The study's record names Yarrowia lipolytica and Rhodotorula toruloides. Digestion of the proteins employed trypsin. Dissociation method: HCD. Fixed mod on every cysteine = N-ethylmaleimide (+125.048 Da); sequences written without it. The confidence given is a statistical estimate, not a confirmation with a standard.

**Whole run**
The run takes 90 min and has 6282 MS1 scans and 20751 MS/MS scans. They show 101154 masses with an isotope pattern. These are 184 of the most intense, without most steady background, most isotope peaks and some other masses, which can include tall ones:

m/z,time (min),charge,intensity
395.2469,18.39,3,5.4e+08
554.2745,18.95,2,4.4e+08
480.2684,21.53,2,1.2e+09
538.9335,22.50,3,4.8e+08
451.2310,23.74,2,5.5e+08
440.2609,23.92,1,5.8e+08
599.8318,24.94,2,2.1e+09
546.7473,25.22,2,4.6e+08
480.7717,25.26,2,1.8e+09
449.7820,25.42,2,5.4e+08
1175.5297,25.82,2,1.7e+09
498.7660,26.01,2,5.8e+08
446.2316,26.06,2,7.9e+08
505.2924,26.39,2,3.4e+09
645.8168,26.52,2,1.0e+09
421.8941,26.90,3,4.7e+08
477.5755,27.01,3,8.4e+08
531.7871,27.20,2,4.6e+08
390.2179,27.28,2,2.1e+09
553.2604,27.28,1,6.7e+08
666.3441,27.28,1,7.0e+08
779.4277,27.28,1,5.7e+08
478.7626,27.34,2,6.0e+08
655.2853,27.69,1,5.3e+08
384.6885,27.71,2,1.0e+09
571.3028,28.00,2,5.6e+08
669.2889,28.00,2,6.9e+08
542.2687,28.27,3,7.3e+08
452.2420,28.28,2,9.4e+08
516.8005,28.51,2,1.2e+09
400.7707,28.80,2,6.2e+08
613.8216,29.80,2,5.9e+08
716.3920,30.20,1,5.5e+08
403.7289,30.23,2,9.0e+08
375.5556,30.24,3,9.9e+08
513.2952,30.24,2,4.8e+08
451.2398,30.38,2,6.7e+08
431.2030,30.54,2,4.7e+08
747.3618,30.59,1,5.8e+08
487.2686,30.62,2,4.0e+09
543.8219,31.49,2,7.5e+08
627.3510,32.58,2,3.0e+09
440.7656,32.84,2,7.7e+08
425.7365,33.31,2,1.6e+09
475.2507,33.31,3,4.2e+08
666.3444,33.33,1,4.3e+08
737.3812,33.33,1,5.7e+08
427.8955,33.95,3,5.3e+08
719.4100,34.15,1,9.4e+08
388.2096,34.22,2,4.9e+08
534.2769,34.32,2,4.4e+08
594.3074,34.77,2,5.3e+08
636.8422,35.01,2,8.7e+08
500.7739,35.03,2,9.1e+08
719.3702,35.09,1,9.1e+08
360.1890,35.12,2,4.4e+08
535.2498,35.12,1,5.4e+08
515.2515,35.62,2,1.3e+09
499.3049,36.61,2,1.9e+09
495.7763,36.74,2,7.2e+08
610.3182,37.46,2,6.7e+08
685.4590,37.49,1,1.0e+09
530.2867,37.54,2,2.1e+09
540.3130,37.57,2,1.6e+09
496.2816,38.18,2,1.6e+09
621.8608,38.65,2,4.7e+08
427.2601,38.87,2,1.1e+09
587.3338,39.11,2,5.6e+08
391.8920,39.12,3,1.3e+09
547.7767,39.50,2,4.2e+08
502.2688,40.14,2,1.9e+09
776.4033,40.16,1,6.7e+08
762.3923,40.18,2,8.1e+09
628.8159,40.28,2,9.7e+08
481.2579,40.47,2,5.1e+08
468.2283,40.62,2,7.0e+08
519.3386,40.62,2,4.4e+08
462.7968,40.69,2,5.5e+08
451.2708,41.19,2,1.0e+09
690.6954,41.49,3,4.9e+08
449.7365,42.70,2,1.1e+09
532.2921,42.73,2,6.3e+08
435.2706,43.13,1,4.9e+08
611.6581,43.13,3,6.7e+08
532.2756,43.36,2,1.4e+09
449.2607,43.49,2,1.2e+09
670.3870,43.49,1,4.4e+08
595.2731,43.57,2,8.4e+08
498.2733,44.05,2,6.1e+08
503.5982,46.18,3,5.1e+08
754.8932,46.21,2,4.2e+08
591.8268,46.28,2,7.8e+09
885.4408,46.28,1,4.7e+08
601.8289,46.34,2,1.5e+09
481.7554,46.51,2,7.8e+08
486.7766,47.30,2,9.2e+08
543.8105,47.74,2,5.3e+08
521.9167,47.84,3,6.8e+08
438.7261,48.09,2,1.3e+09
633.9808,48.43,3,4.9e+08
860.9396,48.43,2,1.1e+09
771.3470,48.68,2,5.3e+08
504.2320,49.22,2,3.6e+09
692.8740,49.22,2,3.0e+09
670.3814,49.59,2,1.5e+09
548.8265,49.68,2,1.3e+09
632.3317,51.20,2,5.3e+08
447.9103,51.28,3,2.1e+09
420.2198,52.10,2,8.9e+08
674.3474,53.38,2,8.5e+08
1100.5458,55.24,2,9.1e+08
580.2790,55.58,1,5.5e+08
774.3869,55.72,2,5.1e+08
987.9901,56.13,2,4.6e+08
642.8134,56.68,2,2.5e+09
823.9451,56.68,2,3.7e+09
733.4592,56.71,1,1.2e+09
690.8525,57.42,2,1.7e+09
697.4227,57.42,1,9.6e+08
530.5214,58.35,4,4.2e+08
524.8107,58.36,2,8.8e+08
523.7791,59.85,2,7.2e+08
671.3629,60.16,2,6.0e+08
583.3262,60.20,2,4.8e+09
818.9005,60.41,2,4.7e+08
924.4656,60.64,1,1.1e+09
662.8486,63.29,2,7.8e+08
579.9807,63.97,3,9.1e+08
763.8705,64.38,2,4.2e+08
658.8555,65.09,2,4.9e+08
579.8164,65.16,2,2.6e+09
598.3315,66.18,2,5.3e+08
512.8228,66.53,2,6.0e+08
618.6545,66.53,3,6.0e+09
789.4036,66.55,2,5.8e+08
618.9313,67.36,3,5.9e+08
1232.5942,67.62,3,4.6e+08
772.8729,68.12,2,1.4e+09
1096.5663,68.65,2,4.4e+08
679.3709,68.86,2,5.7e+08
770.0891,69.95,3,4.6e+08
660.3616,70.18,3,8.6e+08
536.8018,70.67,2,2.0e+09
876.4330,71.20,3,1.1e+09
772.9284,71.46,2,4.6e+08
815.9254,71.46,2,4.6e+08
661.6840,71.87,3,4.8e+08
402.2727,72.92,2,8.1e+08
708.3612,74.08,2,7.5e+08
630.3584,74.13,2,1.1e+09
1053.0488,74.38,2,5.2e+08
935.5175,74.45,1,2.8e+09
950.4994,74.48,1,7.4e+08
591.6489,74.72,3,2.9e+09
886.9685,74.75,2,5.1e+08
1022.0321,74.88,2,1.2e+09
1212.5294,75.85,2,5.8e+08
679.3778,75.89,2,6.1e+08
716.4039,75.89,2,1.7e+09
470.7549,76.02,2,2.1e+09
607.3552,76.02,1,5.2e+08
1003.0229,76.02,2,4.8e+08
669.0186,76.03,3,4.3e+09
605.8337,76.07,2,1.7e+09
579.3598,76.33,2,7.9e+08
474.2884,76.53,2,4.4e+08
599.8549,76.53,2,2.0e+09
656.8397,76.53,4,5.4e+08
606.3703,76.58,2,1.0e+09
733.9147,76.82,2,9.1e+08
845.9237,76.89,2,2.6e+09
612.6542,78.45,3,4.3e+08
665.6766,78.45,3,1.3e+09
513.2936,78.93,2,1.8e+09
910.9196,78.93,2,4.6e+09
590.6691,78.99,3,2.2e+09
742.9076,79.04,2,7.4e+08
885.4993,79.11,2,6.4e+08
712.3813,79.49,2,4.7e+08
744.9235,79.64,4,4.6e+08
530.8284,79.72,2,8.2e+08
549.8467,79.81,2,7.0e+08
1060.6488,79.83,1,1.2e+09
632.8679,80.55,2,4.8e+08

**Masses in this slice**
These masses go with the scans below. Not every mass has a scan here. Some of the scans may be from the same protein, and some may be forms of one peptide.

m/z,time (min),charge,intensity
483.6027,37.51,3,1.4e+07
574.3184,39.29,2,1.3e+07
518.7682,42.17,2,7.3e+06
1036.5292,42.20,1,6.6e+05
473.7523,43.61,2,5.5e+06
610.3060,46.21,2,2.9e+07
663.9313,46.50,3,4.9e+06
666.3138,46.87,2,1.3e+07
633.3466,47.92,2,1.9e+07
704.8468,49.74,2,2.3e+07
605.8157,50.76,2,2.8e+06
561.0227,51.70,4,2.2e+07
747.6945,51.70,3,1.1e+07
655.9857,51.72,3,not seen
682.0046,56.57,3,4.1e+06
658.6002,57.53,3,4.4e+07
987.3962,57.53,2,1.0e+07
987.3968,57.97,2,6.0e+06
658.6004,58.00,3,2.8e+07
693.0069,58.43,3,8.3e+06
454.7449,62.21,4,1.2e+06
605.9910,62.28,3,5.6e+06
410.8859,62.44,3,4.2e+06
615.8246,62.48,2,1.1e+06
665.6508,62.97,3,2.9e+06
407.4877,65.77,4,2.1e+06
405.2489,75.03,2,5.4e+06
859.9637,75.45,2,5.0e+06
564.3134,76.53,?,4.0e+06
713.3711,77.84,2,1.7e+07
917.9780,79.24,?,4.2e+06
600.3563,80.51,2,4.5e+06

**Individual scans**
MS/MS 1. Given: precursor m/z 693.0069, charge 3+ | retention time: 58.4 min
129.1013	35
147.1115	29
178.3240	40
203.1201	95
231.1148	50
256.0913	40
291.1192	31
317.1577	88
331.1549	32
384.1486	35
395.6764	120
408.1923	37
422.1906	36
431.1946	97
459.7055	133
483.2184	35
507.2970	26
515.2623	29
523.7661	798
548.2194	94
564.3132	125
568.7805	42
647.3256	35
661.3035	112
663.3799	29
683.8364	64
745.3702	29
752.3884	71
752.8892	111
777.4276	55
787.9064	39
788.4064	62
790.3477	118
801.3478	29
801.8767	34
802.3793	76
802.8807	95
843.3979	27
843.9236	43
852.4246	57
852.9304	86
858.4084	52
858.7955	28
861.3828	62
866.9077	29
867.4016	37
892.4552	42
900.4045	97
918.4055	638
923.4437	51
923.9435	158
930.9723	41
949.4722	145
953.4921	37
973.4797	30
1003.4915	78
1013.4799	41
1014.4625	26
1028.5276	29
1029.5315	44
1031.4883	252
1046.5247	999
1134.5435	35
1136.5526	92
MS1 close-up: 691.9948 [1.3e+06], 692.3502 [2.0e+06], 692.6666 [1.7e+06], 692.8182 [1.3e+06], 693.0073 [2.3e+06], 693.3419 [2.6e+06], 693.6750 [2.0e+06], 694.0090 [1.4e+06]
Hits: no peptide assigned

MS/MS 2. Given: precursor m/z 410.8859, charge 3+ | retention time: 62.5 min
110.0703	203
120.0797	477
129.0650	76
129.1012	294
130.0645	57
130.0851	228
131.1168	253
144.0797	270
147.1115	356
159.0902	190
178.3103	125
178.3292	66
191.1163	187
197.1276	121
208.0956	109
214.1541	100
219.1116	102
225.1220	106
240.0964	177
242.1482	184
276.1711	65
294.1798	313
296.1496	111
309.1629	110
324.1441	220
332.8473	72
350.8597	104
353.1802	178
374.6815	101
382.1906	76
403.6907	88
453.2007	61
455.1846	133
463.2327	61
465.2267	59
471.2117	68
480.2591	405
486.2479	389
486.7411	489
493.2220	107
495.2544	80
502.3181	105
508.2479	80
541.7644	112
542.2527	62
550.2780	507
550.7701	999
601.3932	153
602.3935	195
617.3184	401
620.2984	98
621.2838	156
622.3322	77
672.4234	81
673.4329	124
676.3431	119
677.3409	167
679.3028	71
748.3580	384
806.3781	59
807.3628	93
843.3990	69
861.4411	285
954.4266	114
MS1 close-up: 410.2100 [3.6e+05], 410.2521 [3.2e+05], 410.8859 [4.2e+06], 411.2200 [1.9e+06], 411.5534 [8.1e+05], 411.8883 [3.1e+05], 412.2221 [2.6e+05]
Hits:
1) LQQLMHWFK - 99%
Protein: Alpha/Beta hydrolase fold (FGENESH: predicted gene_3.518, A0A0K3CG84)
Peaks accounted for: 147.1115 [y1+], 294.1798 [y2+], 480.2591 [y3+], 617.3184 [y4+], 309.1629 [y4++], 748.3580 [y5+], 374.6815 [y5++], 861.4411 [y6+], 495.2544 [y7++], 242.1482 [b2+], 129.1012 [y1-H2O+], 130.0851 [y1-NH3+], 276.1711 [y2-H2O+], 463.2327 [y3-NH3+], 486.7411 [y7-NH3++], 550.7701 [y8-NH3++], 225.1220 [b2-NH3+], 353.1802 [b3-NH3+], 214.1541 [a2+], 296.1496 [internal HW-CO], 324.1441 [internal HW], 382.1906 [internal LMH], 455.1846 [internal MHW], 471.2117 [internal HWF], 110.0703 [H immonium], 120.0797 [F immonium], 159.0902 [W immonium]

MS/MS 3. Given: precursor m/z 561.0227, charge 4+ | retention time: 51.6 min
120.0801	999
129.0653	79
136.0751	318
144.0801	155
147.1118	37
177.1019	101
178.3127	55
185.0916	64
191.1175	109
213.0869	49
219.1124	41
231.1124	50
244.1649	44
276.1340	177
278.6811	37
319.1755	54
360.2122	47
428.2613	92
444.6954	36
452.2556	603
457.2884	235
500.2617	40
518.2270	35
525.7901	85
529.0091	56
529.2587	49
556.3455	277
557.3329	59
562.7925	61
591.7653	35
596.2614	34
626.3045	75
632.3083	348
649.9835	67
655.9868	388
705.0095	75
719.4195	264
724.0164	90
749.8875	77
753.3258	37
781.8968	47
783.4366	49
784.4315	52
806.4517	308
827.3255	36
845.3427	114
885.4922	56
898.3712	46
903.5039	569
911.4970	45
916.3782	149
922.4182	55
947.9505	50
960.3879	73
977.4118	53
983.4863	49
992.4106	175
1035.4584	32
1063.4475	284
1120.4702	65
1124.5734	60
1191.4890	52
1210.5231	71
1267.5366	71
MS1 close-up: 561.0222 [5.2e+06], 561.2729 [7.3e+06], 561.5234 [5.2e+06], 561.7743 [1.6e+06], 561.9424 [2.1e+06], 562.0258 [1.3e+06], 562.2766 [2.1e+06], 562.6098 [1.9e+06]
Hits:
1) AGFAGSDHPSTYFPSYVGRPK - 99%
Protein: BY PROTMAP: gi|472587163|gb|EMS24662.1| actin ii (Centractin-like protein) [Rhodosporidium toruloides NP11] gi|647394650|emb|CDR35883.1| RHTO0S01e09340g1_1 [Rhodosporidium toruloides] (FGENESH: predicted gene_2.468, A0A0K3C984)
Peaks accounted for: 147.1118 [y1+], 244.1649 [y2+], 457.2884 [y4+], 278.6811 [y5++], 719.4195 [y6+], 360.2122 [y6++], 806.4517 [y7+], 903.5039 [y8+], 452.2556 [y8++], 525.7901 [y9++], 749.8875 [y13++], 500.2617 [y13+++], 947.9505 [y17++], 632.3083 [y17+++], 983.4863 [y18++], 655.9868 [y18+++], 705.0095 [y19+++], 529.0091 [y19++++], 724.0164 [y20+++], 129.0653 [b2+], 276.1340 [b3+], 596.2614 [b12++], 885.4922 [y8-H2O+], 185.0916 [internal PS], 191.1175 [internal FA-CO], 219.1124 [internal FA], 120.0801 [F immonium], 136.0751 [Y immonium], 529.2587 [y19++++ M+1]

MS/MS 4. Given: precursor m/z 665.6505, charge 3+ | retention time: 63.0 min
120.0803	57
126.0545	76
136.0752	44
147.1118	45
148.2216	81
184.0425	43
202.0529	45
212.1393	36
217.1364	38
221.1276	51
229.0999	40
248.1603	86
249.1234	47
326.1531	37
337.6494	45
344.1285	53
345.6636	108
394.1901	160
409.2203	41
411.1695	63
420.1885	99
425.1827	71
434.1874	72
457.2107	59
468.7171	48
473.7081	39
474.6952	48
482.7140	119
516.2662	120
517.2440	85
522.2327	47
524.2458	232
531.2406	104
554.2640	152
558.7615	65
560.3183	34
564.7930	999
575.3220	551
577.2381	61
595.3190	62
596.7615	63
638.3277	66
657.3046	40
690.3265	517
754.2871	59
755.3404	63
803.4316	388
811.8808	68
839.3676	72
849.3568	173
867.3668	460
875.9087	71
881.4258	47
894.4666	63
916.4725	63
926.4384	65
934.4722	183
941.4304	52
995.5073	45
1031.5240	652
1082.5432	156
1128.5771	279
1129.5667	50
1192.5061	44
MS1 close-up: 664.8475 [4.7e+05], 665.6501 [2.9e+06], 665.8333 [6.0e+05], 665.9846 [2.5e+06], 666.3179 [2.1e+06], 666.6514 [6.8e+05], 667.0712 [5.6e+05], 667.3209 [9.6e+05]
Hits:
1) ISAHDP[Oxidation]CPPMLDPMVTK as its M+2 isotope - 70%
2) ISAHDPCP[Oxidation]PMLDPMVTK as its M+2 isotope - 15%
Protein: G-protein alpha subunit-domain containing protein (AAT19DRAFT_16215, A0A2T0A616)
Peaks accounted for, assuming the first: 147.1118 [y1+], 248.1603 [y2+], 575.3220 [y5+], 803.4316 [y7+], 934.4722 [y8+], 1031.5240 [y9+], 516.2662 [y9++], 1128.5771 [y10+], 564.7930 [y10++], 409.2203 [b4+], 524.2458 [b5+], 229.0999 [internal PM], 326.1531 [internal PPM], 344.1285 [internal DPM], 457.2107 [internal PMLD], 554.2640 [internal PPMLD]

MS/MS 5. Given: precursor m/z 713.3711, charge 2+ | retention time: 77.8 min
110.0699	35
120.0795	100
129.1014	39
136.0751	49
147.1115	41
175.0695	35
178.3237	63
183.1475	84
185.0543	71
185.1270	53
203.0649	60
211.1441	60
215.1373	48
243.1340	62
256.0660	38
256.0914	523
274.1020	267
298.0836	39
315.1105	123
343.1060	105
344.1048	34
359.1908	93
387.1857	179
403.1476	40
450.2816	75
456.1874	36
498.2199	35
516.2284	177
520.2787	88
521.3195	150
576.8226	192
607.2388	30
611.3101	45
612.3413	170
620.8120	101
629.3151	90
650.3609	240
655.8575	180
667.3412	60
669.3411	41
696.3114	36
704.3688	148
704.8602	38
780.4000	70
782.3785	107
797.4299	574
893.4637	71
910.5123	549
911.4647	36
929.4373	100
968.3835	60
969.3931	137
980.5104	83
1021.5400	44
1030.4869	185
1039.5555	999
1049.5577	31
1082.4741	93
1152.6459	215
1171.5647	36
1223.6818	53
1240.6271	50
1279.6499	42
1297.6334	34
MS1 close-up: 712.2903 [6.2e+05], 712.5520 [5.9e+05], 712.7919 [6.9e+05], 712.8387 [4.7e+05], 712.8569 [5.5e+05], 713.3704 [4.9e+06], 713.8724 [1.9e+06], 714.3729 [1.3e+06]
Hits:
1) DSAIELFEAFRK - 99%
Protein: Mitochondrial protein (AAT19DRAFT_15148, A0A2T0A6D3)
Peaks accounted for: 147.1115 [y1+], 450.2816 [y3+], 521.3195 [y4+], 650.3609 [y5+], 797.4299 [y6+], 910.5123 [y7+], 1039.5555 [y8+], 520.2787 [y8++], 1152.6459 [y9+], 576.8226 [y9++], 1223.6818 [y10+], 612.3413 [y10++], 655.8575 [y11++], 203.0649 [b2+], 274.1020 [b3+], 387.1857 [b4+], 516.2284 [b5+], 629.3151 [b6+], 129.1014 [y1-H2O+], 780.4000 [y6-NH3+], 1021.5400 [y8-H2O+], 185.0543 [b2-H2O+], 256.0914 [b3-H2O+], 498.2199 [b5-H2O+], 611.3101 [b6-H2O+], 175.0695 [a2+], 359.1908 [a4+], 704.3688 [precursor-H2O++], 704.8602 [precursor-NH3++], 185.1270 [internal AI], 215.1373 [internal IE-CO], 243.1340 [internal IE], 120.0795 [F immonium]

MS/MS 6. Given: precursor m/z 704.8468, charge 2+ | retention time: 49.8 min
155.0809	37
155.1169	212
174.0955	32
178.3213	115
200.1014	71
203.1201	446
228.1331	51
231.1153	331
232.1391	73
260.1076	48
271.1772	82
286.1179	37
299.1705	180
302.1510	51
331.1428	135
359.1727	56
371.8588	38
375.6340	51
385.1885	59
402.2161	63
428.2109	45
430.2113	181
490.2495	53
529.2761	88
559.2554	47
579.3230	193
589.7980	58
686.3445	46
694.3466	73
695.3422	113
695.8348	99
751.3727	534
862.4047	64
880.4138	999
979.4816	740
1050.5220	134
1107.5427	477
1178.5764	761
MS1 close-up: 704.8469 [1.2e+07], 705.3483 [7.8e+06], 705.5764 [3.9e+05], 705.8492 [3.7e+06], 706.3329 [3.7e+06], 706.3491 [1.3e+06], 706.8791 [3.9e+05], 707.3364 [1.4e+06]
Hits:
1) VMAGAVEGDTFVGR - 99%
Protein: BY PROTMAP: gi|472587163|gb|EMS24662.1| actin ii (Centractin-like protein) [Rhodosporidium toruloides NP11] gi|647394650|emb|CDR35883.1| RHTO0S01e09340g1_1 [Rhodosporidium toruloides] (FGENESH: predicted gene_2.468, A0A0K3C984)
Peaks accounted for: 232.1391 [y2+], 579.3230 [y5+], 694.3466 [y6+], 751.3727 [y7+], 880.4138 [y8+], 979.4816 [y9+], 490.2495 [y9++], 1050.5220 [y10+], 1107.5427 [y11+], 1178.5764 [y12+], 589.7980 [y12++], 231.1153 [b2+], 302.1510 [b3+], 359.1727 [b4+], 430.2113 [b5+], 529.2761 [b6+], 862.4047 [y8-H2O+], 203.1201 [a2+], 402.2161 [a5+], 695.8348 [precursor-H2O++], 200.1014 [internal AGA], 228.1331 [internal GAV], 260.1076 [internal MAG], 299.1705 [internal AGAV], 331.1428 [internal MAGA]

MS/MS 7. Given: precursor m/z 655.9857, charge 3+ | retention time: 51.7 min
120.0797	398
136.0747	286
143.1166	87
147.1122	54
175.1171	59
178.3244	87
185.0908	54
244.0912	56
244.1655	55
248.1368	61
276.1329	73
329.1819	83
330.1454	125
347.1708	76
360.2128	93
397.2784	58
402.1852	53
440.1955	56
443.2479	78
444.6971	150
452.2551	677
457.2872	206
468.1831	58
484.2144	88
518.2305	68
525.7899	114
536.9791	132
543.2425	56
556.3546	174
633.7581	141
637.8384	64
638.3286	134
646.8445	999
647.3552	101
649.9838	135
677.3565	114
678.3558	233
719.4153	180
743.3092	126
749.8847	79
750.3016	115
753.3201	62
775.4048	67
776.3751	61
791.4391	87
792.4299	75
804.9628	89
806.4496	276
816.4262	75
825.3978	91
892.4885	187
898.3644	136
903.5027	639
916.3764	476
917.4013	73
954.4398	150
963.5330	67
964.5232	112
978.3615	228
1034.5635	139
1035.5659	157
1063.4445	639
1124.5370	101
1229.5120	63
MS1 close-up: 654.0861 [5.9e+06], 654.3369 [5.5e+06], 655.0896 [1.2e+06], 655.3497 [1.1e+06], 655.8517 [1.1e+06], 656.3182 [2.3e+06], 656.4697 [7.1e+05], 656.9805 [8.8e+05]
Compared with scan 3, this peptide measures about 275.13 Da lighter. The peaks in common include that scan's y4+, y6+, y6++, y7+, y8+, y8++, y9++ and y13++.
Hits:
1) AGSDHPSTYFPSYVGRPK - 99%
Protein: BY PROTMAP: gi|472587163|gb|EMS24662.1| actin ii (Centractin-like protein) [Rhodosporidium toruloides NP11] gi|647394650|emb|CDR35883.1| RHTO0S01e09340g1_1 [Rhodosporidium toruloides] (FGENESH: predicted gene_2.468, A0A0K3C984)
Peaks accounted for: 147.1122 [y1+], 244.1655 [y2+], 457.2872 [y4+], 556.3546 [y5+], 719.4153 [y6+], 360.2128 [y6++], 806.4496 [y7+], 903.5027 [y8+], 452.2551 [y8++], 525.7899 [y9++], 749.8847 [y13++], 468.1831 [b5+], 753.3201 [b8+], 916.3764 [b9+], 1063.4445 [b10+], 443.2479 [y8-H2O++], 898.3644 [b9-H2O+], 1229.5120 [b12-H2O+], 649.9838 [precursor-H2O+++], 185.0908 [internal PS], 120.0797 [F immonium], 136.0747 [Y immonium]

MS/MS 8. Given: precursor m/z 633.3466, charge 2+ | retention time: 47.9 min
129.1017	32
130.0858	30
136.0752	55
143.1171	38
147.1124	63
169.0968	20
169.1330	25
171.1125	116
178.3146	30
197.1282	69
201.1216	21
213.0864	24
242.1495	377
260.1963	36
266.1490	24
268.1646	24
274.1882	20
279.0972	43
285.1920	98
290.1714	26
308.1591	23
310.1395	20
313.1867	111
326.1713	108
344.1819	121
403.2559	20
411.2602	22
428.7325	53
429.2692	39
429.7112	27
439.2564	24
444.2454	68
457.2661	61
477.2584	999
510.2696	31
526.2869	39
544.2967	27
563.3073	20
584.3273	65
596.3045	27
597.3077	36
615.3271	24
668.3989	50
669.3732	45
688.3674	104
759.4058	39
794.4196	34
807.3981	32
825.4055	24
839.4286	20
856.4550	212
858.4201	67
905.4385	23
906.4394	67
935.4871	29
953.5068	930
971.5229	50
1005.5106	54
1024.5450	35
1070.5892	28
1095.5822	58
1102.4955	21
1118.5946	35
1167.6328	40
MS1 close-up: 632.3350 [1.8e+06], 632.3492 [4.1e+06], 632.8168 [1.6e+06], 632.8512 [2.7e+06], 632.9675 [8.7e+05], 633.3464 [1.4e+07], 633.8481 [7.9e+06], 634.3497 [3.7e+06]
Hits:
1) VAAAPPAPFPAEK - 99%
Protein: Proteophosphoglycan ppg4 (AAT19DRAFT_14974, A0A2T0A9C5)
Peaks accounted for: 147.1124 [y1+], 444.2454 [y4+], 688.3674 [y6+], 759.4058 [y7+], 856.4550 [y8+], 428.7325 [y8++], 953.5068 [y9+], 477.2584 [y9++], 1024.5450 [y10+], 1095.5822 [y11+], 171.1125 [b2+], 242.1495 [b3+], 313.1867 [b4+], 129.1017 [y1-H2O+], 130.0858 [y1-NH3+], 839.4286 [y8-NH3+], 143.1171 [a2+], 285.1920 [a4+], 169.0968 [internal AP], 266.1490 [internal APP], 510.2696 [internal PPAPF]

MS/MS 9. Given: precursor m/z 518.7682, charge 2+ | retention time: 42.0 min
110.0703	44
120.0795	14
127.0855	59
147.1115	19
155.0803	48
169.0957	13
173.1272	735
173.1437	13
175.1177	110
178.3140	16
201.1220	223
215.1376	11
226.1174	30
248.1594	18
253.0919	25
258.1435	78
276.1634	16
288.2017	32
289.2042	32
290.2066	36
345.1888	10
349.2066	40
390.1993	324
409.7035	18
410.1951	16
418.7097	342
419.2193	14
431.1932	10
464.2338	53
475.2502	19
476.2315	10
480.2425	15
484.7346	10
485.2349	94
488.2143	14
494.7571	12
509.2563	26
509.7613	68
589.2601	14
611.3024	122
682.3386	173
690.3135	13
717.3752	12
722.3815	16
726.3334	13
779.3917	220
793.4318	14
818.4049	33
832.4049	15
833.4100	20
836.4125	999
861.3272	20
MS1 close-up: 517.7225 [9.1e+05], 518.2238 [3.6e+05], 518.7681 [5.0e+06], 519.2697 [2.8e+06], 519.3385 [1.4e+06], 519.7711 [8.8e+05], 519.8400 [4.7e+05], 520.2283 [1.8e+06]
Hits:
1) SLGPAFDTTK - 99%
Protein: LYR motif-containing protein Cup1-like N-terminal domain-containing protein (AAT19DRAFT_14053, A0A2T0AAK0)
Peaks accounted for: 147.1115 [y1+], 248.1594 [y2+], 349.2066 [y3+], 464.2338 [y4+], 611.3024 [y5+], 682.3386 [y6+], 779.3917 [y7+], 390.1993 [y7++], 836.4125 [y8+], 418.7097 [y8++], 475.2502 [y9++], 201.1220 [b2+], 258.1435 [b3+], 818.4049 [y8-H2O+], 409.7035 [y8-H2O++], 410.1951 [y8-NH3++], 173.1272 [a2+], 509.7613 [precursor-H2O++], 127.0855 [internal GP-CO], 155.0803 [internal GP], 169.0957 [internal PA], 226.1174 [internal GPA], 431.1932 [internal PAFD], 120.0795 [F immonium]

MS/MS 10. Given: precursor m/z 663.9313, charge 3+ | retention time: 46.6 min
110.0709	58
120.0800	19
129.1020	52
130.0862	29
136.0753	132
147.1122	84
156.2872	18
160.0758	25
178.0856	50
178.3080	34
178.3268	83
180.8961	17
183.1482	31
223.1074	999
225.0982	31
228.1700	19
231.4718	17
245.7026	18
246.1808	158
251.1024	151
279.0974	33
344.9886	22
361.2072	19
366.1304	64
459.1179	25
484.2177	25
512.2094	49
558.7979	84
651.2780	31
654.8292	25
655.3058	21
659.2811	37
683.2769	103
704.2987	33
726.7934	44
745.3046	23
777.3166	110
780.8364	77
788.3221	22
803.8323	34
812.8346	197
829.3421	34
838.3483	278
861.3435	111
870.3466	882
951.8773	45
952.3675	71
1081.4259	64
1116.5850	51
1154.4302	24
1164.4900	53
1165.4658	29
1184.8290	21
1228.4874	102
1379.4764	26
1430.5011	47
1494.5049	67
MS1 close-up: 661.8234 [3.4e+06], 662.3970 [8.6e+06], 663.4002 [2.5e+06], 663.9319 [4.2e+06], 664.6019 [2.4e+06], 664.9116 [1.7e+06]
Hits:
1) SYDATSHFETM[Oxidation]CDDVK - 99%
Protein: Rab GDP dissociation inhibitor (FGENESH: predicted gene_5.452, A0A0K3CII9)
Peaks accounted for: 147.1122 [y1+], 246.1808 [y2+], 361.2072 [y3+], 704.2987 [y5+], 952.3675 [y7+], 1081.4259 [y8+], 1228.4874 [y9+], 683.2769 [y10++], 726.7934 [y11++], 777.3166 [y12++], 812.8346 [y13++], 870.3466 [y14++], 951.8773 [y15++], 251.1024 [b2+], 366.1304 [b3+], 129.1020 [y1-H2O+], 130.0862 [y1-NH3+], 228.1700 [y2-H2O+], 1164.4900 [y9-CH4SO+], 651.2780 [y10-CH4SO++], 780.8364 [y13-CH4SO++], 803.8323 [y13-H2O++], 838.3483 [y14-CH4SO++], 861.3435 [y14-H2O++], 223.1074 [a2+], 225.0982 [internal SH], 279.0974 [internal YD], 459.1179 [internal CDD], 110.0709 [H immonium], 120.0800 [F immonium], 136.0753 [Y immonium]

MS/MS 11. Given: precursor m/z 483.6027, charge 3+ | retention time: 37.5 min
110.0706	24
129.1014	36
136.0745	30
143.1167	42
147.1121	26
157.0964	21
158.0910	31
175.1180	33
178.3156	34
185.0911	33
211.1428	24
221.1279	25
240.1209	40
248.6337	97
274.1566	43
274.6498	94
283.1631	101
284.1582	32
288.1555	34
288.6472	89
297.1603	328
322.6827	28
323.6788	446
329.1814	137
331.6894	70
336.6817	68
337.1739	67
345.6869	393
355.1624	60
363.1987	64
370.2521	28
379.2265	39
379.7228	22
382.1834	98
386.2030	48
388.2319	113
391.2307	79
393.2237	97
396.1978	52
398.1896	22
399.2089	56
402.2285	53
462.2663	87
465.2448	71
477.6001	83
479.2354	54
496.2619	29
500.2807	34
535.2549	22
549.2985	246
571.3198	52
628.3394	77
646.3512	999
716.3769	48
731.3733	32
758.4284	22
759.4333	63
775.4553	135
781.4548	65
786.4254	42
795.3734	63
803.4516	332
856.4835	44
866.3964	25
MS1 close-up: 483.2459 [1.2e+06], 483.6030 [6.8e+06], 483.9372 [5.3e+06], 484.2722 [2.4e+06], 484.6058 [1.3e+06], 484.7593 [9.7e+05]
Hits:
1) QNRPPPLPSVSTR - 99%
Protein: LYR motif-containing protein Cup1-like N-terminal domain-containing protein (AAT19DRAFT_14053, A0A2T0AAK0)
Peaks accounted for: 175.1180 [y1+], 363.1987 [y3+], 462.2663 [y4+], 549.2985 [y5+], 646.3512 [y6+], 323.6788 [y6++], 759.4333 [y7+], 856.4835 [y8+], 399.2089 [b3+], 496.2619 [b4+], 248.6337 [b4++], 297.1603 [b5++], 345.6869 [b6++], 803.4516 [b7+], 402.2285 [b7++], 158.0910 [y1-NH3+], 628.3394 [y6-H2O+], 382.1834 [b3-NH3+], 479.2354 [b4-NH3+], 240.1209 [b4-NH3++], 288.1555 [b5-H2O++], 288.6472 [b5-NH3++], 336.6817 [b6-H2O++], 337.1739 [b6-NH3++], 786.4254 [b7-NH3+], 393.2237 [b7-H2O++], 775.4553 [a7+], 477.6001 [precursor-H2O+++], 157.0964 [internal PS-CO], 185.0911 [internal PS], 211.1428 [internal PL], 284.1582 [internal PSV]

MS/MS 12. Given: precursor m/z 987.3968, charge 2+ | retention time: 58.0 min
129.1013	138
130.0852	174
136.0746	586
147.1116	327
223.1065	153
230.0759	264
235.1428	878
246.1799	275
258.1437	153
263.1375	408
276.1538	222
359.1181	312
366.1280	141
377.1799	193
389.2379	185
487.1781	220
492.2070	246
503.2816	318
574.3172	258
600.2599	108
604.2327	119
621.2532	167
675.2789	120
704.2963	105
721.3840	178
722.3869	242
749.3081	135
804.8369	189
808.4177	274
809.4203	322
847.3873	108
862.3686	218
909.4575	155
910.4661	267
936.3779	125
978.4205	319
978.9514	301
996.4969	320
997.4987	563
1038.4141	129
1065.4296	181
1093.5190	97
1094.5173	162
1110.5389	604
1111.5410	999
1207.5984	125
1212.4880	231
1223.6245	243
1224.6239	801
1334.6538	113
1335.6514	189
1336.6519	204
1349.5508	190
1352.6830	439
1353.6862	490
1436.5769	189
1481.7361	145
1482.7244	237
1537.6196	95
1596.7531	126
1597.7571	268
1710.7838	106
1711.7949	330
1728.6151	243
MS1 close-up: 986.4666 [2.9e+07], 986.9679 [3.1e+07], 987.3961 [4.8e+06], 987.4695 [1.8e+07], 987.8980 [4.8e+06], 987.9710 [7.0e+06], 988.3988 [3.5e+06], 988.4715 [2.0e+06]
Against scan 10, this peptide measures about 15.99 Da lighter. Shared peaks include that scan's b3+, y1+, y2+ and y5+. Moved by the same mass, divided by the ion's charge: scan 10's y7+ to 936.3779, y8+ to 1065.4296, y9+ to 1212.4880, y10++ to 675.2789, y13++ to 804.8369.
Hits:
1) SYDATSHFETMCDDVK - 99%
Protein: Rab GDP dissociation inhibitor (FGENESH: predicted gene_5.452, A0A0K3CII9)
Peaks accounted for: 147.1116 [y1+], 246.1799 [y2+], 704.2963 [y5+], 936.3779 [y7+], 1065.4296 [y8+], 1212.4880 [y9+], 1349.5508 [y10+], 675.2789 [y10++], 1436.5769 [y11+], 1537.6196 [y12+], 804.8369 [y13++], 366.1280 [b3+], 1038.4141 [b9+], 1728.6151 [b14+], 129.1013 [y1-H2O+], 130.0852 [y1-NH3+], 223.1065 [a2+], 136.0746 [Y immonium]
Likely interfering peptide: YVNDEQLNSTSFANLEK/2 at m/z 986.47, with 263.1375 [b2+], 276.1538 [y2+], 377.1799 [b3+], 389.2379 [y3+], 492.2070 [b4+], 503.2816 [y4+], 574.3172 [y5+], 621.2532 [b5+], 721.3840 [y6+], 749.3081 [b6+], 808.4177 [y7+], 996.4969 [y9+], 1110.5389 [y10+], 1223.6245 [y11+]

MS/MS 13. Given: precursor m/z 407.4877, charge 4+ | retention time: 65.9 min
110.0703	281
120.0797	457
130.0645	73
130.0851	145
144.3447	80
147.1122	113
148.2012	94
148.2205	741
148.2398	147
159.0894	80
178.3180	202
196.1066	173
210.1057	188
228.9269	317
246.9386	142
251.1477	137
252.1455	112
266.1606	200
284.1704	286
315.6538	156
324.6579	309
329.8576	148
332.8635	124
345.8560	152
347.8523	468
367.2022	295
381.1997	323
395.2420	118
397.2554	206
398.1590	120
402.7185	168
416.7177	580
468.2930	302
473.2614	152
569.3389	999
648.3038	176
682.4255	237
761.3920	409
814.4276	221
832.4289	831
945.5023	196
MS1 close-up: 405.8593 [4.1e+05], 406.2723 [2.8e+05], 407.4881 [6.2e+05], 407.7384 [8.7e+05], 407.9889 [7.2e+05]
Hits:
1) PSPHASALALLTALHK - 99%
Protein: FGENESH: predicted gene_8.28 protein (FGENESH: predicted gene_8.28, A0A0K3CI63)
Peaks accounted for: 147.1122 [y1+], 284.1704 [y2+], 397.2554 [y3+], 468.2930 [y4+], 569.3389 [y5+], 682.4255 [y6+], 210.1057 [b4++], 648.3038 [b7+], 324.6579 [b7++], 761.3920 [b8+], 381.1997 [b8++], 832.4289 [b9+], 416.7177 [b9++], 945.5023 [b10+], 473.2614 [b10++], 130.0851 [y1-NH3+], 266.1606 [y2-H2O+], 315.6538 [b7-H2O++], 814.4276 [b9-H2O+], 251.1477 [internal LH], 110.0703 [H immonium]

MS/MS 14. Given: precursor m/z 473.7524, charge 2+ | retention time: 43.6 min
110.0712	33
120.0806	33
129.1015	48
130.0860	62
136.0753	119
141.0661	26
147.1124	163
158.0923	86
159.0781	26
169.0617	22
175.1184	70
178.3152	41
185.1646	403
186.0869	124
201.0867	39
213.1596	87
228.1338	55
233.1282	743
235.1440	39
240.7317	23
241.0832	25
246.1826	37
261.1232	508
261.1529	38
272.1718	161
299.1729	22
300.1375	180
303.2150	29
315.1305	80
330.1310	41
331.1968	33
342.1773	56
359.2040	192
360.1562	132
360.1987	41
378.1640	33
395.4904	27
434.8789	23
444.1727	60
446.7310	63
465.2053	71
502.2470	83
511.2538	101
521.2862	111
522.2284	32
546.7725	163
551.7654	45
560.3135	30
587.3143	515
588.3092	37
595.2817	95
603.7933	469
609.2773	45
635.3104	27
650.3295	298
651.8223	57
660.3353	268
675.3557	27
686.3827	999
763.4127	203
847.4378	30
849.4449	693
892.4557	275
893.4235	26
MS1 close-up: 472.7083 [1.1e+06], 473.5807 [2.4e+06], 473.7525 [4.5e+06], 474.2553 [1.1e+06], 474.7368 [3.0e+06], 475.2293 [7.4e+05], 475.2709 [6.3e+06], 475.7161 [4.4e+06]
Hits:
1) PYVDLPSR - 98%
Protein: Alpha/Beta hydrolase fold (FGENESH: predicted gene_3.518, A0A0K3CG84)
Peaks accounted for: 175.1184 [y1+], 359.2040 [y3+], 587.3143 [y5+], 686.3827 [y6+], 849.4449 [y7+], 261.1232 [b2+], 158.0923 [y1-NH3+], 228.1338 [y4-NH3++], 342.1773 [b3-H2O+], 233.1282 [a2+], 378.1640 [internal YVD], 136.0753 [Y immonium]

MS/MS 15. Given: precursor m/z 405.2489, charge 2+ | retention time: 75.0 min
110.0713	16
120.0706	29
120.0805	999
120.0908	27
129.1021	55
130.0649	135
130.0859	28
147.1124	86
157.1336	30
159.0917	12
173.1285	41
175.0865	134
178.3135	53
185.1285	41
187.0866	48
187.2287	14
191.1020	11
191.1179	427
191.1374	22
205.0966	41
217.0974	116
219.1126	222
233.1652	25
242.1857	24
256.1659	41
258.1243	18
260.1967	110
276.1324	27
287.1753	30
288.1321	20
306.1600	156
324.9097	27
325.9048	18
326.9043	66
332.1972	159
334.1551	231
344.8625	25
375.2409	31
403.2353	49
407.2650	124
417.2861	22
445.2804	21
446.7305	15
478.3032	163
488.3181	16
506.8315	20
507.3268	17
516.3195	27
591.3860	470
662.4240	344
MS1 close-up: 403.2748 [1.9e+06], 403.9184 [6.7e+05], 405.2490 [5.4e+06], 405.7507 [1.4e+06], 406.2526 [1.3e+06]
Hits:
1) FALAFLK - 99%
Protein: Alpha/Beta hydrolase fold (FGENESH: predicted gene_3.518, A0A0K3CG84)
Peaks accounted for: 147.1124 [y1+], 260.1967 [y2+], 407.2650 [y3+], 478.3032 [y4+], 591.3860 [y5+], 662.4240 [y6+], 219.1126 [b2+], 332.1972 [b3+], 403.2353 [b4+], 129.1021 [y1-H2O+], 130.0859 [y1-NH3+], 242.1857 [y2-H2O+], 191.1179 [a2+], 375.2409 [a4+], 157.1336 [internal AL-CO], 185.1285 [internal AL], 256.1659 [internal ALA], 445.2804 [internal LAFL], 120.0805 [F immonium]

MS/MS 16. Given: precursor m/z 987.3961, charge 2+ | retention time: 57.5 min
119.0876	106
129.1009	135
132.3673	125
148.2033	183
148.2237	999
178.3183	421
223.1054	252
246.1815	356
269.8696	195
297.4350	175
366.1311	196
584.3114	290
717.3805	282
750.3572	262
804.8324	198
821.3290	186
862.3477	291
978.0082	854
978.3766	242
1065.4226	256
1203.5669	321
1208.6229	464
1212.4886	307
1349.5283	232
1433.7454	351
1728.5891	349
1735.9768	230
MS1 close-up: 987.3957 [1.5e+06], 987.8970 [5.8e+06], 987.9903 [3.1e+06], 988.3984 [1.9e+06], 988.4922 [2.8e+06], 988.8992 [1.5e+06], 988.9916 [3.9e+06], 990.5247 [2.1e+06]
Same precursor as scan 12 and at about the same time. The peaks in common include that scan's b3+, b14+, y2+, y8+, y9+, y10+ and y13++.
Hits:
1) SYDATSHFETMCDDVK - 90%
Protein: Rab GDP dissociation inhibitor (FGENESH: predicted gene_5.452, A0A0K3CII9)
Peaks accounted for: 246.1815 [y2+], 1065.4226 [y8+], 1212.4886 [y9+], 1349.5283 [y10+], 804.8324 [y13++], 862.3477 [y14++], 366.1311 [b3+], 1728.5891 [b14+], 129.1009 [y1-H2O+], 223.1054 [a2+], 978.3766 [precursor-H2O++]

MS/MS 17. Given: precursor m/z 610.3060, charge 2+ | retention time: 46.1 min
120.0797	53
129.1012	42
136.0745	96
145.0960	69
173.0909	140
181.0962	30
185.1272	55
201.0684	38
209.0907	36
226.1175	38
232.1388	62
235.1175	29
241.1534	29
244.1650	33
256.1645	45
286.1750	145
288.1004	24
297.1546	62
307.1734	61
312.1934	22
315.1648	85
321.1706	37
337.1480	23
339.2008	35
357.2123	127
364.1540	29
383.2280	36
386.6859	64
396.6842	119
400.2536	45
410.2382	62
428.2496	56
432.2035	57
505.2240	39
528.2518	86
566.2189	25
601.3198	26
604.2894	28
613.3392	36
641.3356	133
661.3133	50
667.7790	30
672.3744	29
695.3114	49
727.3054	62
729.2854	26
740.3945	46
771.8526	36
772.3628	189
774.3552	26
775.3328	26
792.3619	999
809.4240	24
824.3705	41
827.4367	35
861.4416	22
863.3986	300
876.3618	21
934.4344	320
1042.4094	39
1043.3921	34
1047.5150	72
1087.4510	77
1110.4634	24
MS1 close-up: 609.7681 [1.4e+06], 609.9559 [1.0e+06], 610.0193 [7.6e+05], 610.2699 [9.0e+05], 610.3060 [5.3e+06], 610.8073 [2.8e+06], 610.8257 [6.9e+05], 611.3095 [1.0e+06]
Hits:
1) TALAAPSFNDGR - 99%
Protein: Proteophosphoglycan ppg4 (FGENESH: predicted gene_4.97, A0A0K3CD37)
Peaks accounted for: 232.1388 [y2+], 695.3114 [y6+], 792.3619 [y7+], 396.6842 [y7++], 863.3986 [y8+], 432.2035 [y8++], 934.4344 [y9+], 1047.5150 [y10+], 173.0909 [b2+], 286.1750 [b3+], 357.2123 [b4+], 428.2496 [b5+], 774.3552 [y7-H2O+], 775.3328 [y7-NH3+], 339.2008 [b4-H2O+], 410.2382 [b5-H2O+], 145.0960 [a2+], 400.2536 [a5+], 185.1272 [internal AL], 256.1645 [internal ALA], 120.0797 [F immonium]

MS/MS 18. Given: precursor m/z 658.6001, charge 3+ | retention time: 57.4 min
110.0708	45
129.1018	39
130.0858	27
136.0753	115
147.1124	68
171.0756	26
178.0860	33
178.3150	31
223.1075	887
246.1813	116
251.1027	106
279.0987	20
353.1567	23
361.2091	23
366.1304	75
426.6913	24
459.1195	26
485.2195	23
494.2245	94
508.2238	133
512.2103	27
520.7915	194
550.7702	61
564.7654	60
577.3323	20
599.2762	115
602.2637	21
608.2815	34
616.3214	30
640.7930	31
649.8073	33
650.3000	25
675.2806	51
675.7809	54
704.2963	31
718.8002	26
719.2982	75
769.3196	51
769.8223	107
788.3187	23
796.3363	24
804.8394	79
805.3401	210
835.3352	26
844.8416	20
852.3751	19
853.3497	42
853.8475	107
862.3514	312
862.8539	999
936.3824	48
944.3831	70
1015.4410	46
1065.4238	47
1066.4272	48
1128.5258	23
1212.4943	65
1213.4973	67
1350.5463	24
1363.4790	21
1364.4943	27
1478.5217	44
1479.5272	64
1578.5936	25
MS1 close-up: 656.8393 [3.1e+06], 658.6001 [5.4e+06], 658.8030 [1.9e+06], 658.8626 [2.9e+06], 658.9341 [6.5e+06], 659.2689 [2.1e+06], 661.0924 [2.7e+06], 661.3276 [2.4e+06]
Same neutral mass as scan 12, at another charge. The peaks in common include scan 12's y1+, y2+, y5+, y7+, y8+, y9+, y10++ and y13++.
Hits:
1) SYDATSHFETMCDDVK - 99%
Protein: Rab GDP dissociation inhibitor (FGENESH: predicted gene_5.452, A0A0K3CII9)
Peaks accounted for: 147.1124 [y1+], 246.1813 [y2+], 361.2091 [y3+], 704.2963 [y5+], 835.3352 [y6+], 936.3824 [y7+], 1065.4238 [y8+], 1212.4943 [y9+], 675.2806 [y10++], 718.8002 [y11++], 769.3196 [y12++], 804.8394 [y13++], 862.3514 [y14++], 251.1027 [b2+], 366.1304 [b3+], 129.1018 [y1-H2O+], 130.0858 [y1-NH3+], 853.3497 [y14-H2O++], 853.8475 [y14-NH3++], 223.1075 [a2+], 279.0987 [internal YD], 459.1195 [internal CDD], 110.0708 [H immonium], 136.0753 [Y immonium], 675.7809 [y10++ M+1], 1066.4272 [y8+ M+1], 1213.4973 [y9+ M+1]

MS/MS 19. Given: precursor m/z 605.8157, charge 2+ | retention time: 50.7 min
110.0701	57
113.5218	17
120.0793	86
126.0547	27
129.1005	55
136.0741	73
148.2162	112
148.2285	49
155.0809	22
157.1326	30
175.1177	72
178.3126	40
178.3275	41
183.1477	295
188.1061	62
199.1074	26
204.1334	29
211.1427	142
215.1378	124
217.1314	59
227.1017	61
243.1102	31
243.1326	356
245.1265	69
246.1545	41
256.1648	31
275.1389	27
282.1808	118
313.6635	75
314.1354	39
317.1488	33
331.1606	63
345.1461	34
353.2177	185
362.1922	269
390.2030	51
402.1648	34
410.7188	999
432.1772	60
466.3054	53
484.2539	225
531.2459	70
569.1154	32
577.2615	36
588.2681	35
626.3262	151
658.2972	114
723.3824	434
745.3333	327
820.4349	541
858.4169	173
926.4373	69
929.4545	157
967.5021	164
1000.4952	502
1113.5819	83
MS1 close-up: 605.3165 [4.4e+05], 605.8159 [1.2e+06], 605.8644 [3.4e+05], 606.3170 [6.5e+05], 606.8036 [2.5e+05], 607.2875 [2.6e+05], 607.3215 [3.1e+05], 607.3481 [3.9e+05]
Hits:
1) PIAAISPACSR - 98%
Protein: Threonylcarbamoyl-AMP synthase (AAT19DRAFT_11763, A0A2S9ZWG7)
Peaks accounted for: 175.1177 [y1+], 658.2972 [y5+], 745.3333 [y6+], 858.4169 [y7+], 929.4545 [y8+], 1000.4952 [y9+], 1113.5819 [y10+], 211.1427 [b2+], 282.1808 [b3+], 353.2177 [b4+], 466.3054 [b5+], 245.1265 [y2-NH3+], 183.1477 [a2+], 256.1648 [internal IAA]
Likely interfering peptide: IEFPPPGPEAR/2 at m/z 605.32, with 243.1326 [b2+], 246.1545 [y2+], 390.2030 [b3+], 626.3262 [y6+], 723.3824 [y7+], 820.4349 [y8+], 967.5021 [y9+]

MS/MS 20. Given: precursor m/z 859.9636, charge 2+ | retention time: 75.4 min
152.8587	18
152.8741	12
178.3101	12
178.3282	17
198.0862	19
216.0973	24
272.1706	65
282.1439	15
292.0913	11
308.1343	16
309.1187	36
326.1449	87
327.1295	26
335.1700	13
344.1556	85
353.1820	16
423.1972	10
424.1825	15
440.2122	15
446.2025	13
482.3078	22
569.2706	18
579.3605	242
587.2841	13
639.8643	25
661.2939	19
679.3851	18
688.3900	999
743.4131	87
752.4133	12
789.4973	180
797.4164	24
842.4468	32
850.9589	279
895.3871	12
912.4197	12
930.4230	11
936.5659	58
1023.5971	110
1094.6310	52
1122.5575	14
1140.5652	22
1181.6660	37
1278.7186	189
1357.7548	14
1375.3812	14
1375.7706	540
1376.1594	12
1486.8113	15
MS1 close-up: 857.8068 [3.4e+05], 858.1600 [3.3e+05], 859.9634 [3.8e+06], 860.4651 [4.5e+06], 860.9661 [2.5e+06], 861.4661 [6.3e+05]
Hits:
1) QSQPPSASFPLPPIPR - 99%
Protein: Proteophosphoglycan ppg4 (FGENESH: predicted gene_4.97, A0A0K3CD37)
Peaks accounted for: 272.1706 [y2+], 482.3078 [y4+], 579.3605 [y5+], 789.4973 [y7+], 936.5659 [y8+], 1023.5971 [y9+], 1094.6310 [y10+], 1181.6660 [y11+], 1278.7186 [y12+], 639.8643 [y12++], 1375.7706 [y13+], 688.3900 [y13++], 752.4133 [y14++], 216.0973 [b2+], 344.1556 [b3+], 930.4230 [b9+], 1140.5652 [b11+], 1357.7548 [y13-H2O+], 679.3851 [y13-H2O++], 1486.8113 [y14-NH3+], 743.4131 [y14-H2O++], 198.0862 [b2-H2O+], 326.1449 [b3-H2O+], 327.1295 [b3-NH3+], 423.1972 [b4-H2O+], 424.1825 [b4-NH3+], 912.4197 [b9-H2O+], 1122.5575 [b11-H2O+], 850.9589 [precursor-H2O++], 282.1439 [internal PPS], 353.1820 [internal PPSA], 440.2122 [internal PPSAS], 587.2841 [internal PPSASF]

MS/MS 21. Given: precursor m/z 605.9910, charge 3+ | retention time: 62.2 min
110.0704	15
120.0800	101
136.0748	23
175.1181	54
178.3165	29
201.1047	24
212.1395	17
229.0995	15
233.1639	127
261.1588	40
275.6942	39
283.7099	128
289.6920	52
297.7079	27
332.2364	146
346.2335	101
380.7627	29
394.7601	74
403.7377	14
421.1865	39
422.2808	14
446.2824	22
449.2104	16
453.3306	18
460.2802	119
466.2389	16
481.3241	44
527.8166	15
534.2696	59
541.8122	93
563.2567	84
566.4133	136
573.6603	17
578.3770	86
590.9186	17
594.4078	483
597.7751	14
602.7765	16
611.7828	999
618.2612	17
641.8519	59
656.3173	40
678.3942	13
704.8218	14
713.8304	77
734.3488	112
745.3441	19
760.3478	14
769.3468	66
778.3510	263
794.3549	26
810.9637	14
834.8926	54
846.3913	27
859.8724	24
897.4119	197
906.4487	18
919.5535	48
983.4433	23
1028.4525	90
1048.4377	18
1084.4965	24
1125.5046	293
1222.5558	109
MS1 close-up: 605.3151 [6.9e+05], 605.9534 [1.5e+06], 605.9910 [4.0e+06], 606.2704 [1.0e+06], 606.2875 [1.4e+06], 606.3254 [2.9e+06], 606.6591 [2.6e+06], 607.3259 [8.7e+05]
Hits:
1) RKPVIPPMYEALMDR - 99%
Protein: Threonylcarbamoyl-AMP synthase (AAT19DRAFT_11763, A0A2S9ZWG7)
Peaks accounted for: 175.1181 [y1+], 421.1865 [y3+], 534.2696 [y4+], 734.3488 [y6+], 897.4119 [y7+], 449.2104 [y7++], 1028.4525 [y8+], 1125.5046 [y9+], 563.2567 [y9++], 1222.5558 [y10+], 611.7828 [y10++], 481.3241 [b4+], 594.4078 [b5+], 297.7079 [b5++], 346.2335 [b6++], 394.7601 [b7++], 919.5535 [b8+], 460.2802 [b8++], 541.8122 [b9++], 641.8519 [b11++], 602.7765 [y10-H2O++], 453.3306 [a4+], 566.4133 [a5+], 201.1047 [internal PM-CO], 229.0995 [internal PM], 618.2612 [internal PPMYE], 136.0748 [Y immonium]

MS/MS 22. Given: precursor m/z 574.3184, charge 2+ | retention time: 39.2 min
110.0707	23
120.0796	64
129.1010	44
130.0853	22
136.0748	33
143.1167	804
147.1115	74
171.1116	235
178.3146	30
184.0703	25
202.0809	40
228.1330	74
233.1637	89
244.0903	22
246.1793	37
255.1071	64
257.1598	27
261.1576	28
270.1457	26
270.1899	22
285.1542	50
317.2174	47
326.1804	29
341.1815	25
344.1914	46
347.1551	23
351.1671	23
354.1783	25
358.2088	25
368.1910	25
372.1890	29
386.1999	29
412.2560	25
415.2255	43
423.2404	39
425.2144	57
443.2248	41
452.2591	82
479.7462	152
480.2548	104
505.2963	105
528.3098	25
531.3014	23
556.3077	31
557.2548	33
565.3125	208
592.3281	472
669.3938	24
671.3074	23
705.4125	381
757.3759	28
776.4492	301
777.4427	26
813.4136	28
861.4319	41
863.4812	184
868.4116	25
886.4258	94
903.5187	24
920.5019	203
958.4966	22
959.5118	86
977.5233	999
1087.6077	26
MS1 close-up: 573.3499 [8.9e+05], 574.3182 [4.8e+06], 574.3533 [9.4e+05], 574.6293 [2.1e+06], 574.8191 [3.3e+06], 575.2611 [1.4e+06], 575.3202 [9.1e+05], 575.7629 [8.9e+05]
Hits:
1) GLGGSALSSTAVK - 99%
Protein: Threonylcarbamoyl-AMP synthase (AAT19DRAFT_11763, A0A2S9ZWG7)
Peaks accounted for: 147.1115 [y1+], 246.1793 [y2+], 317.2174 [y3+], 505.2963 [y5+], 592.3281 [y6+], 705.4125 [y7+], 776.4492 [y8+], 863.4812 [y9+], 920.5019 [y10+], 977.5233 [y11+], 171.1116 [b2+], 228.1330 [b3+], 285.1542 [b4+], 372.1890 [b5+], 443.2248 [b6+], 556.3077 [b7+], 129.1010 [y1-H2O+], 130.0853 [y1-NH3+], 423.2404 [y9-H2O++], 959.5118 [y11-H2O+], 480.2548 [y11-H2O++], 354.1783 [b5-H2O+], 425.2144 [b6-H2O+], 813.4136 [b10-H2O+], 143.1167 [a2+], 257.1598 [a4+], 344.1914 [a5+], 415.2255 [a6+], 528.3098 [a7+], 565.3125 [precursor-H2O++], 184.0703 [internal GGS-H2O], 202.0809 [internal GGS], 347.1551 [internal SSTA]

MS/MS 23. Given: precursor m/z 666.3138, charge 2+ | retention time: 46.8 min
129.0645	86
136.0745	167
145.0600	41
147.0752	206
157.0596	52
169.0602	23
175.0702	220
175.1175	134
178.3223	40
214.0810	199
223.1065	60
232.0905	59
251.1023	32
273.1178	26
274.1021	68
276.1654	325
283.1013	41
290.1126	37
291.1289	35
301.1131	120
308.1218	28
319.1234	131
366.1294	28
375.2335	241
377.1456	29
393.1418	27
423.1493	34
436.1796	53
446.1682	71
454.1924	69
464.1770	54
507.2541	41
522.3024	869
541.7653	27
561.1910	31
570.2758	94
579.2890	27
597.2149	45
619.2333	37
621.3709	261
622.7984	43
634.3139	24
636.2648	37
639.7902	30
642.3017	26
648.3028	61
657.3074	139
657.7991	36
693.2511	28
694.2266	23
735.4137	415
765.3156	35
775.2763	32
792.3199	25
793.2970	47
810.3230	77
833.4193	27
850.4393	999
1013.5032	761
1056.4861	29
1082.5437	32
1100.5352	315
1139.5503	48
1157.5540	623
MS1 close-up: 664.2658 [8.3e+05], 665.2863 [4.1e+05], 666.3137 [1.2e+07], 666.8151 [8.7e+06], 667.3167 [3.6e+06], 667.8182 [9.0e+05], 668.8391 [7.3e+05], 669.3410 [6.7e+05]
Hits:
1) SSGSYDNVFVTR - 99%
Protein: Rab GDP dissociation inhibitor (FGENESH: predicted gene_5.452, A0A0K3CII9)
Peaks accounted for: 175.1175 [y1+], 276.1654 [y2+], 375.2335 [y3+], 522.3024 [y4+], 621.3709 [y5+], 735.4137 [y6+], 850.4393 [y7+], 1013.5032 [y8+], 507.2541 [y8++], 1100.5352 [y9+], 1157.5540 [y10+], 622.7984 [y11++], 175.0702 [b2+], 232.0905 [b3+], 319.1234 [b4+], 597.2149 [b6+], 810.3230 [b8+], 833.4193 [y7-NH3+], 541.7653 [y9-H2O++], 1139.5503 [y10-H2O+], 570.2758 [y10-H2O++], 157.0596 [b2-H2O+], 214.0810 [b3-H2O+], 301.1131 [b4-H2O+], 464.1770 [b5-H2O+], 693.2511 [b7-H2O+], 694.2266 [b7-NH3+], 792.3199 [b8-H2O+], 793.2970 [b8-NH3+], 147.0752 [a2+], 291.1289 [a4+], 657.3074 [precursor-H2O++], 657.7991 [precursor-NH3++], 145.0600 [internal SG], 223.1065 [internal SY-CO], 251.1023 [internal SY], 290.1126 [internal GSY-H2O], 308.1218 [internal GSY], 366.1294 [internal SYD], 393.1418 [internal YDN], 423.1493 [internal GSYD], 136.0745 [Y immonium]

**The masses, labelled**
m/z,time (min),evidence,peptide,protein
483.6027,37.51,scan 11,QNRPPPLPSVSTR,LYR motif-containing protein Cup1-like N-terminal domain-containing protein (A0A2T0AAK0)
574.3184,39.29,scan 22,GLGGSALSSTAVK,Threonylcarbamoyl-AMP synthase (A0A2S9ZWG7)
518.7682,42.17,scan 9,SLGPAFDTTK,LYR motif-containing protein Cup1-like N-terminal domain-containing protein (A0A2T0AAK0)
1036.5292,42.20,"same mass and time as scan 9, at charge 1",SLGPAFDTTK,LYR motif-containing protein Cup1-like N-terminal domain-containing protein (A0A2T0AAK0)
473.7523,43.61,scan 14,PYVDLPSR,Alpha/Beta hydrolase fold (A0A0K3CG84)
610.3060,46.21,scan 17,TALAAPSFNDGR,Proteophosphoglycan ppg4 (A0A0K3CD37)
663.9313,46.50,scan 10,SYDATSHFETM[Oxidation]CDDVK,Rab GDP dissociation inhibitor (A0A0K3CII9)
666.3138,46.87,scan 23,SSGSYDNVFVTR,Rab GDP dissociation inhibitor (A0A0K3CII9)
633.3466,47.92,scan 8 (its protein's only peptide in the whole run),VAAAPPAPFPAEK,Proteophosphoglycan ppg4 (A0A2T0A9C5) (rests on one peptide)
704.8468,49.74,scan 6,VMAGAVEGDTFVGR,BY PROTMAP: gi|472587163|gb|EMS24662.1| actin ii (Centractin-like protein) [Rhodosporidium toruloides NP11] gi|647394650|emb|CDR35883.1| RHTO0S01e09340g1_1 [Rhodosporidium toruloides] (A0A0K3C984)
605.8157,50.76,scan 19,PIAAISPACSR,Threonylcarbamoyl-AMP synthase (A0A2S9ZWG7)
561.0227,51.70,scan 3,AGFAGSDHPSTYFPSYVGRPK,BY PROTMAP: gi|472587163|gb|EMS24662.1| actin ii (Centractin-like protein) [Rhodosporidium toruloides NP11] gi|647394650|emb|CDR35883.1| RHTO0S01e09340g1_1 [Rhodosporidium toruloides] (A0A0K3C984)
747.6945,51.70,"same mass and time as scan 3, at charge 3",AGFAGSDHPSTYFPSYVGRPK,BY PROTMAP: gi|472587163|gb|EMS24662.1| actin ii (Centractin-like protein) [Rhodosporidium toruloides NP11] gi|647394650|emb|CDR35883.1| RHTO0S01e09340g1_1 [Rhodosporidium toruloides] (A0A0K3C984)
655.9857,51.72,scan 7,AGSDHPSTYFPSYVGRPK,BY PROTMAP: gi|472587163|gb|EMS24662.1| actin ii (Centractin-like protein) [Rhodosporidium toruloides NP11] gi|647394650|emb|CDR35883.1| RHTO0S01e09340g1_1 [Rhodosporidium toruloides] (A0A0K3C984)
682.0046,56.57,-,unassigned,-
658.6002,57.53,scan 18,SYDATSHFETMCDDVK,Rab GDP dissociation inhibitor (A0A0K3CII9)
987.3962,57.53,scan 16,SYDATSHFETMCDDVK,Rab GDP dissociation inhibitor (A0A0K3CII9)
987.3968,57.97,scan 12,SYDATSHFETMCDDVK,Rab GDP dissociation inhibitor (A0A0K3CII9)
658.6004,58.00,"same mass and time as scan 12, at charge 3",SYDATSHFETMCDDVK,Rab GDP dissociation inhibitor (A0A0K3CII9)
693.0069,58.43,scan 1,unassigned,-
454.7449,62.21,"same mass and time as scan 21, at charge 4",RKPVIPPMYEALMDR,Threonylcarbamoyl-AMP synthase (A0A2S9ZWG7)
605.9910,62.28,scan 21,RKPVIPPMYEALMDR,Threonylcarbamoyl-AMP synthase (A0A2S9ZWG7)
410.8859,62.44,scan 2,LQQLMHWFK,Alpha/Beta hydrolase fold (A0A0K3CG84)
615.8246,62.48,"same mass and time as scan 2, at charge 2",LQQLMHWFK,Alpha/Beta hydrolase fold (A0A0K3CG84)
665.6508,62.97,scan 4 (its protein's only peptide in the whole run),ISAHDP[Oxidation]CPPMLDPMVTK as its M+2 isotope (site uncertain),G-protein alpha subunit-domain containing protein (A0A2T0A616) (rests on one peptide)
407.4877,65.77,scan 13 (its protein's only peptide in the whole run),PSPHASALALLTALHK,FGENESH: predicted gene_8.28 protein (A0A0K3CI63) (rests on one peptide)
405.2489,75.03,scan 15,FALAFLK,Alpha/Beta hydrolase fold (A0A0K3CG84)
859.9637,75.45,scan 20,QSQPPSASFPLPPIPR,Proteophosphoglycan ppg4 (A0A0K3CD37)
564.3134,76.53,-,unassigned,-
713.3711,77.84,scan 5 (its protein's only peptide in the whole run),DSAIELFEAFRK,Mitochondrial protein (A0A2T0A6D3) (rests on one peptide)
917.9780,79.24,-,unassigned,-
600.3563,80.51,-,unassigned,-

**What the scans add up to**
- Scans 2, 14 and 15: 3 peptides of Alpha/Beta hydrolase fold (FGENESH: predicted gene_3.518, A0A0K3CG84). These scans cover residues 2-9, 227-235 and 306-312 of its 317 residues.
- Scans 3, 6 and 7: 3 peptides of BY PROTMAP: gi|472587163|gb|EMS24662.1| actin ii (Centractin-like protein) [Rhodosporidium toruloides NP11] gi|647394650|emb|CDR35883.1| RHTO0S01e09340g1_1 [Rhodosporidium toruloides] (FGENESH: predicted gene_2.468, A0A0K3C984). These scans cover residues 19-39 and 43-56 of its 376 residues.
- Scans 9 and 11: 2 peptides of LYR motif-containing protein Cup1-like N-terminal domain-containing protein (AAT19DRAFT_14053, A0A2T0AAK0). These scans cover residues 244-256 and 266-275 of its 372 residues.
- Scans 10, 12, 16, 18 and 23: 2 peptides of Rab GDP dissociation inhibitor (FGENESH: predicted gene_5.452, A0A0K3CII9). These scans cover residues 401-428 of its 452 residues.
- Scans 17 and 20: 2 peptides of Proteophosphoglycan ppg4 (FGENESH: predicted gene_4.97, A0A0K3CD37). These scans cover residues 725-736 and 1215-1230 of its 1394 residues.
- Scans 19, 21 and 22: 3 peptides of Threonylcarbamoyl-AMP synthase (AAT19DRAFT_11763, A0A2S9ZWG7). These scans cover residues 76-88, 125-139 and 401-411 of its 518 residues.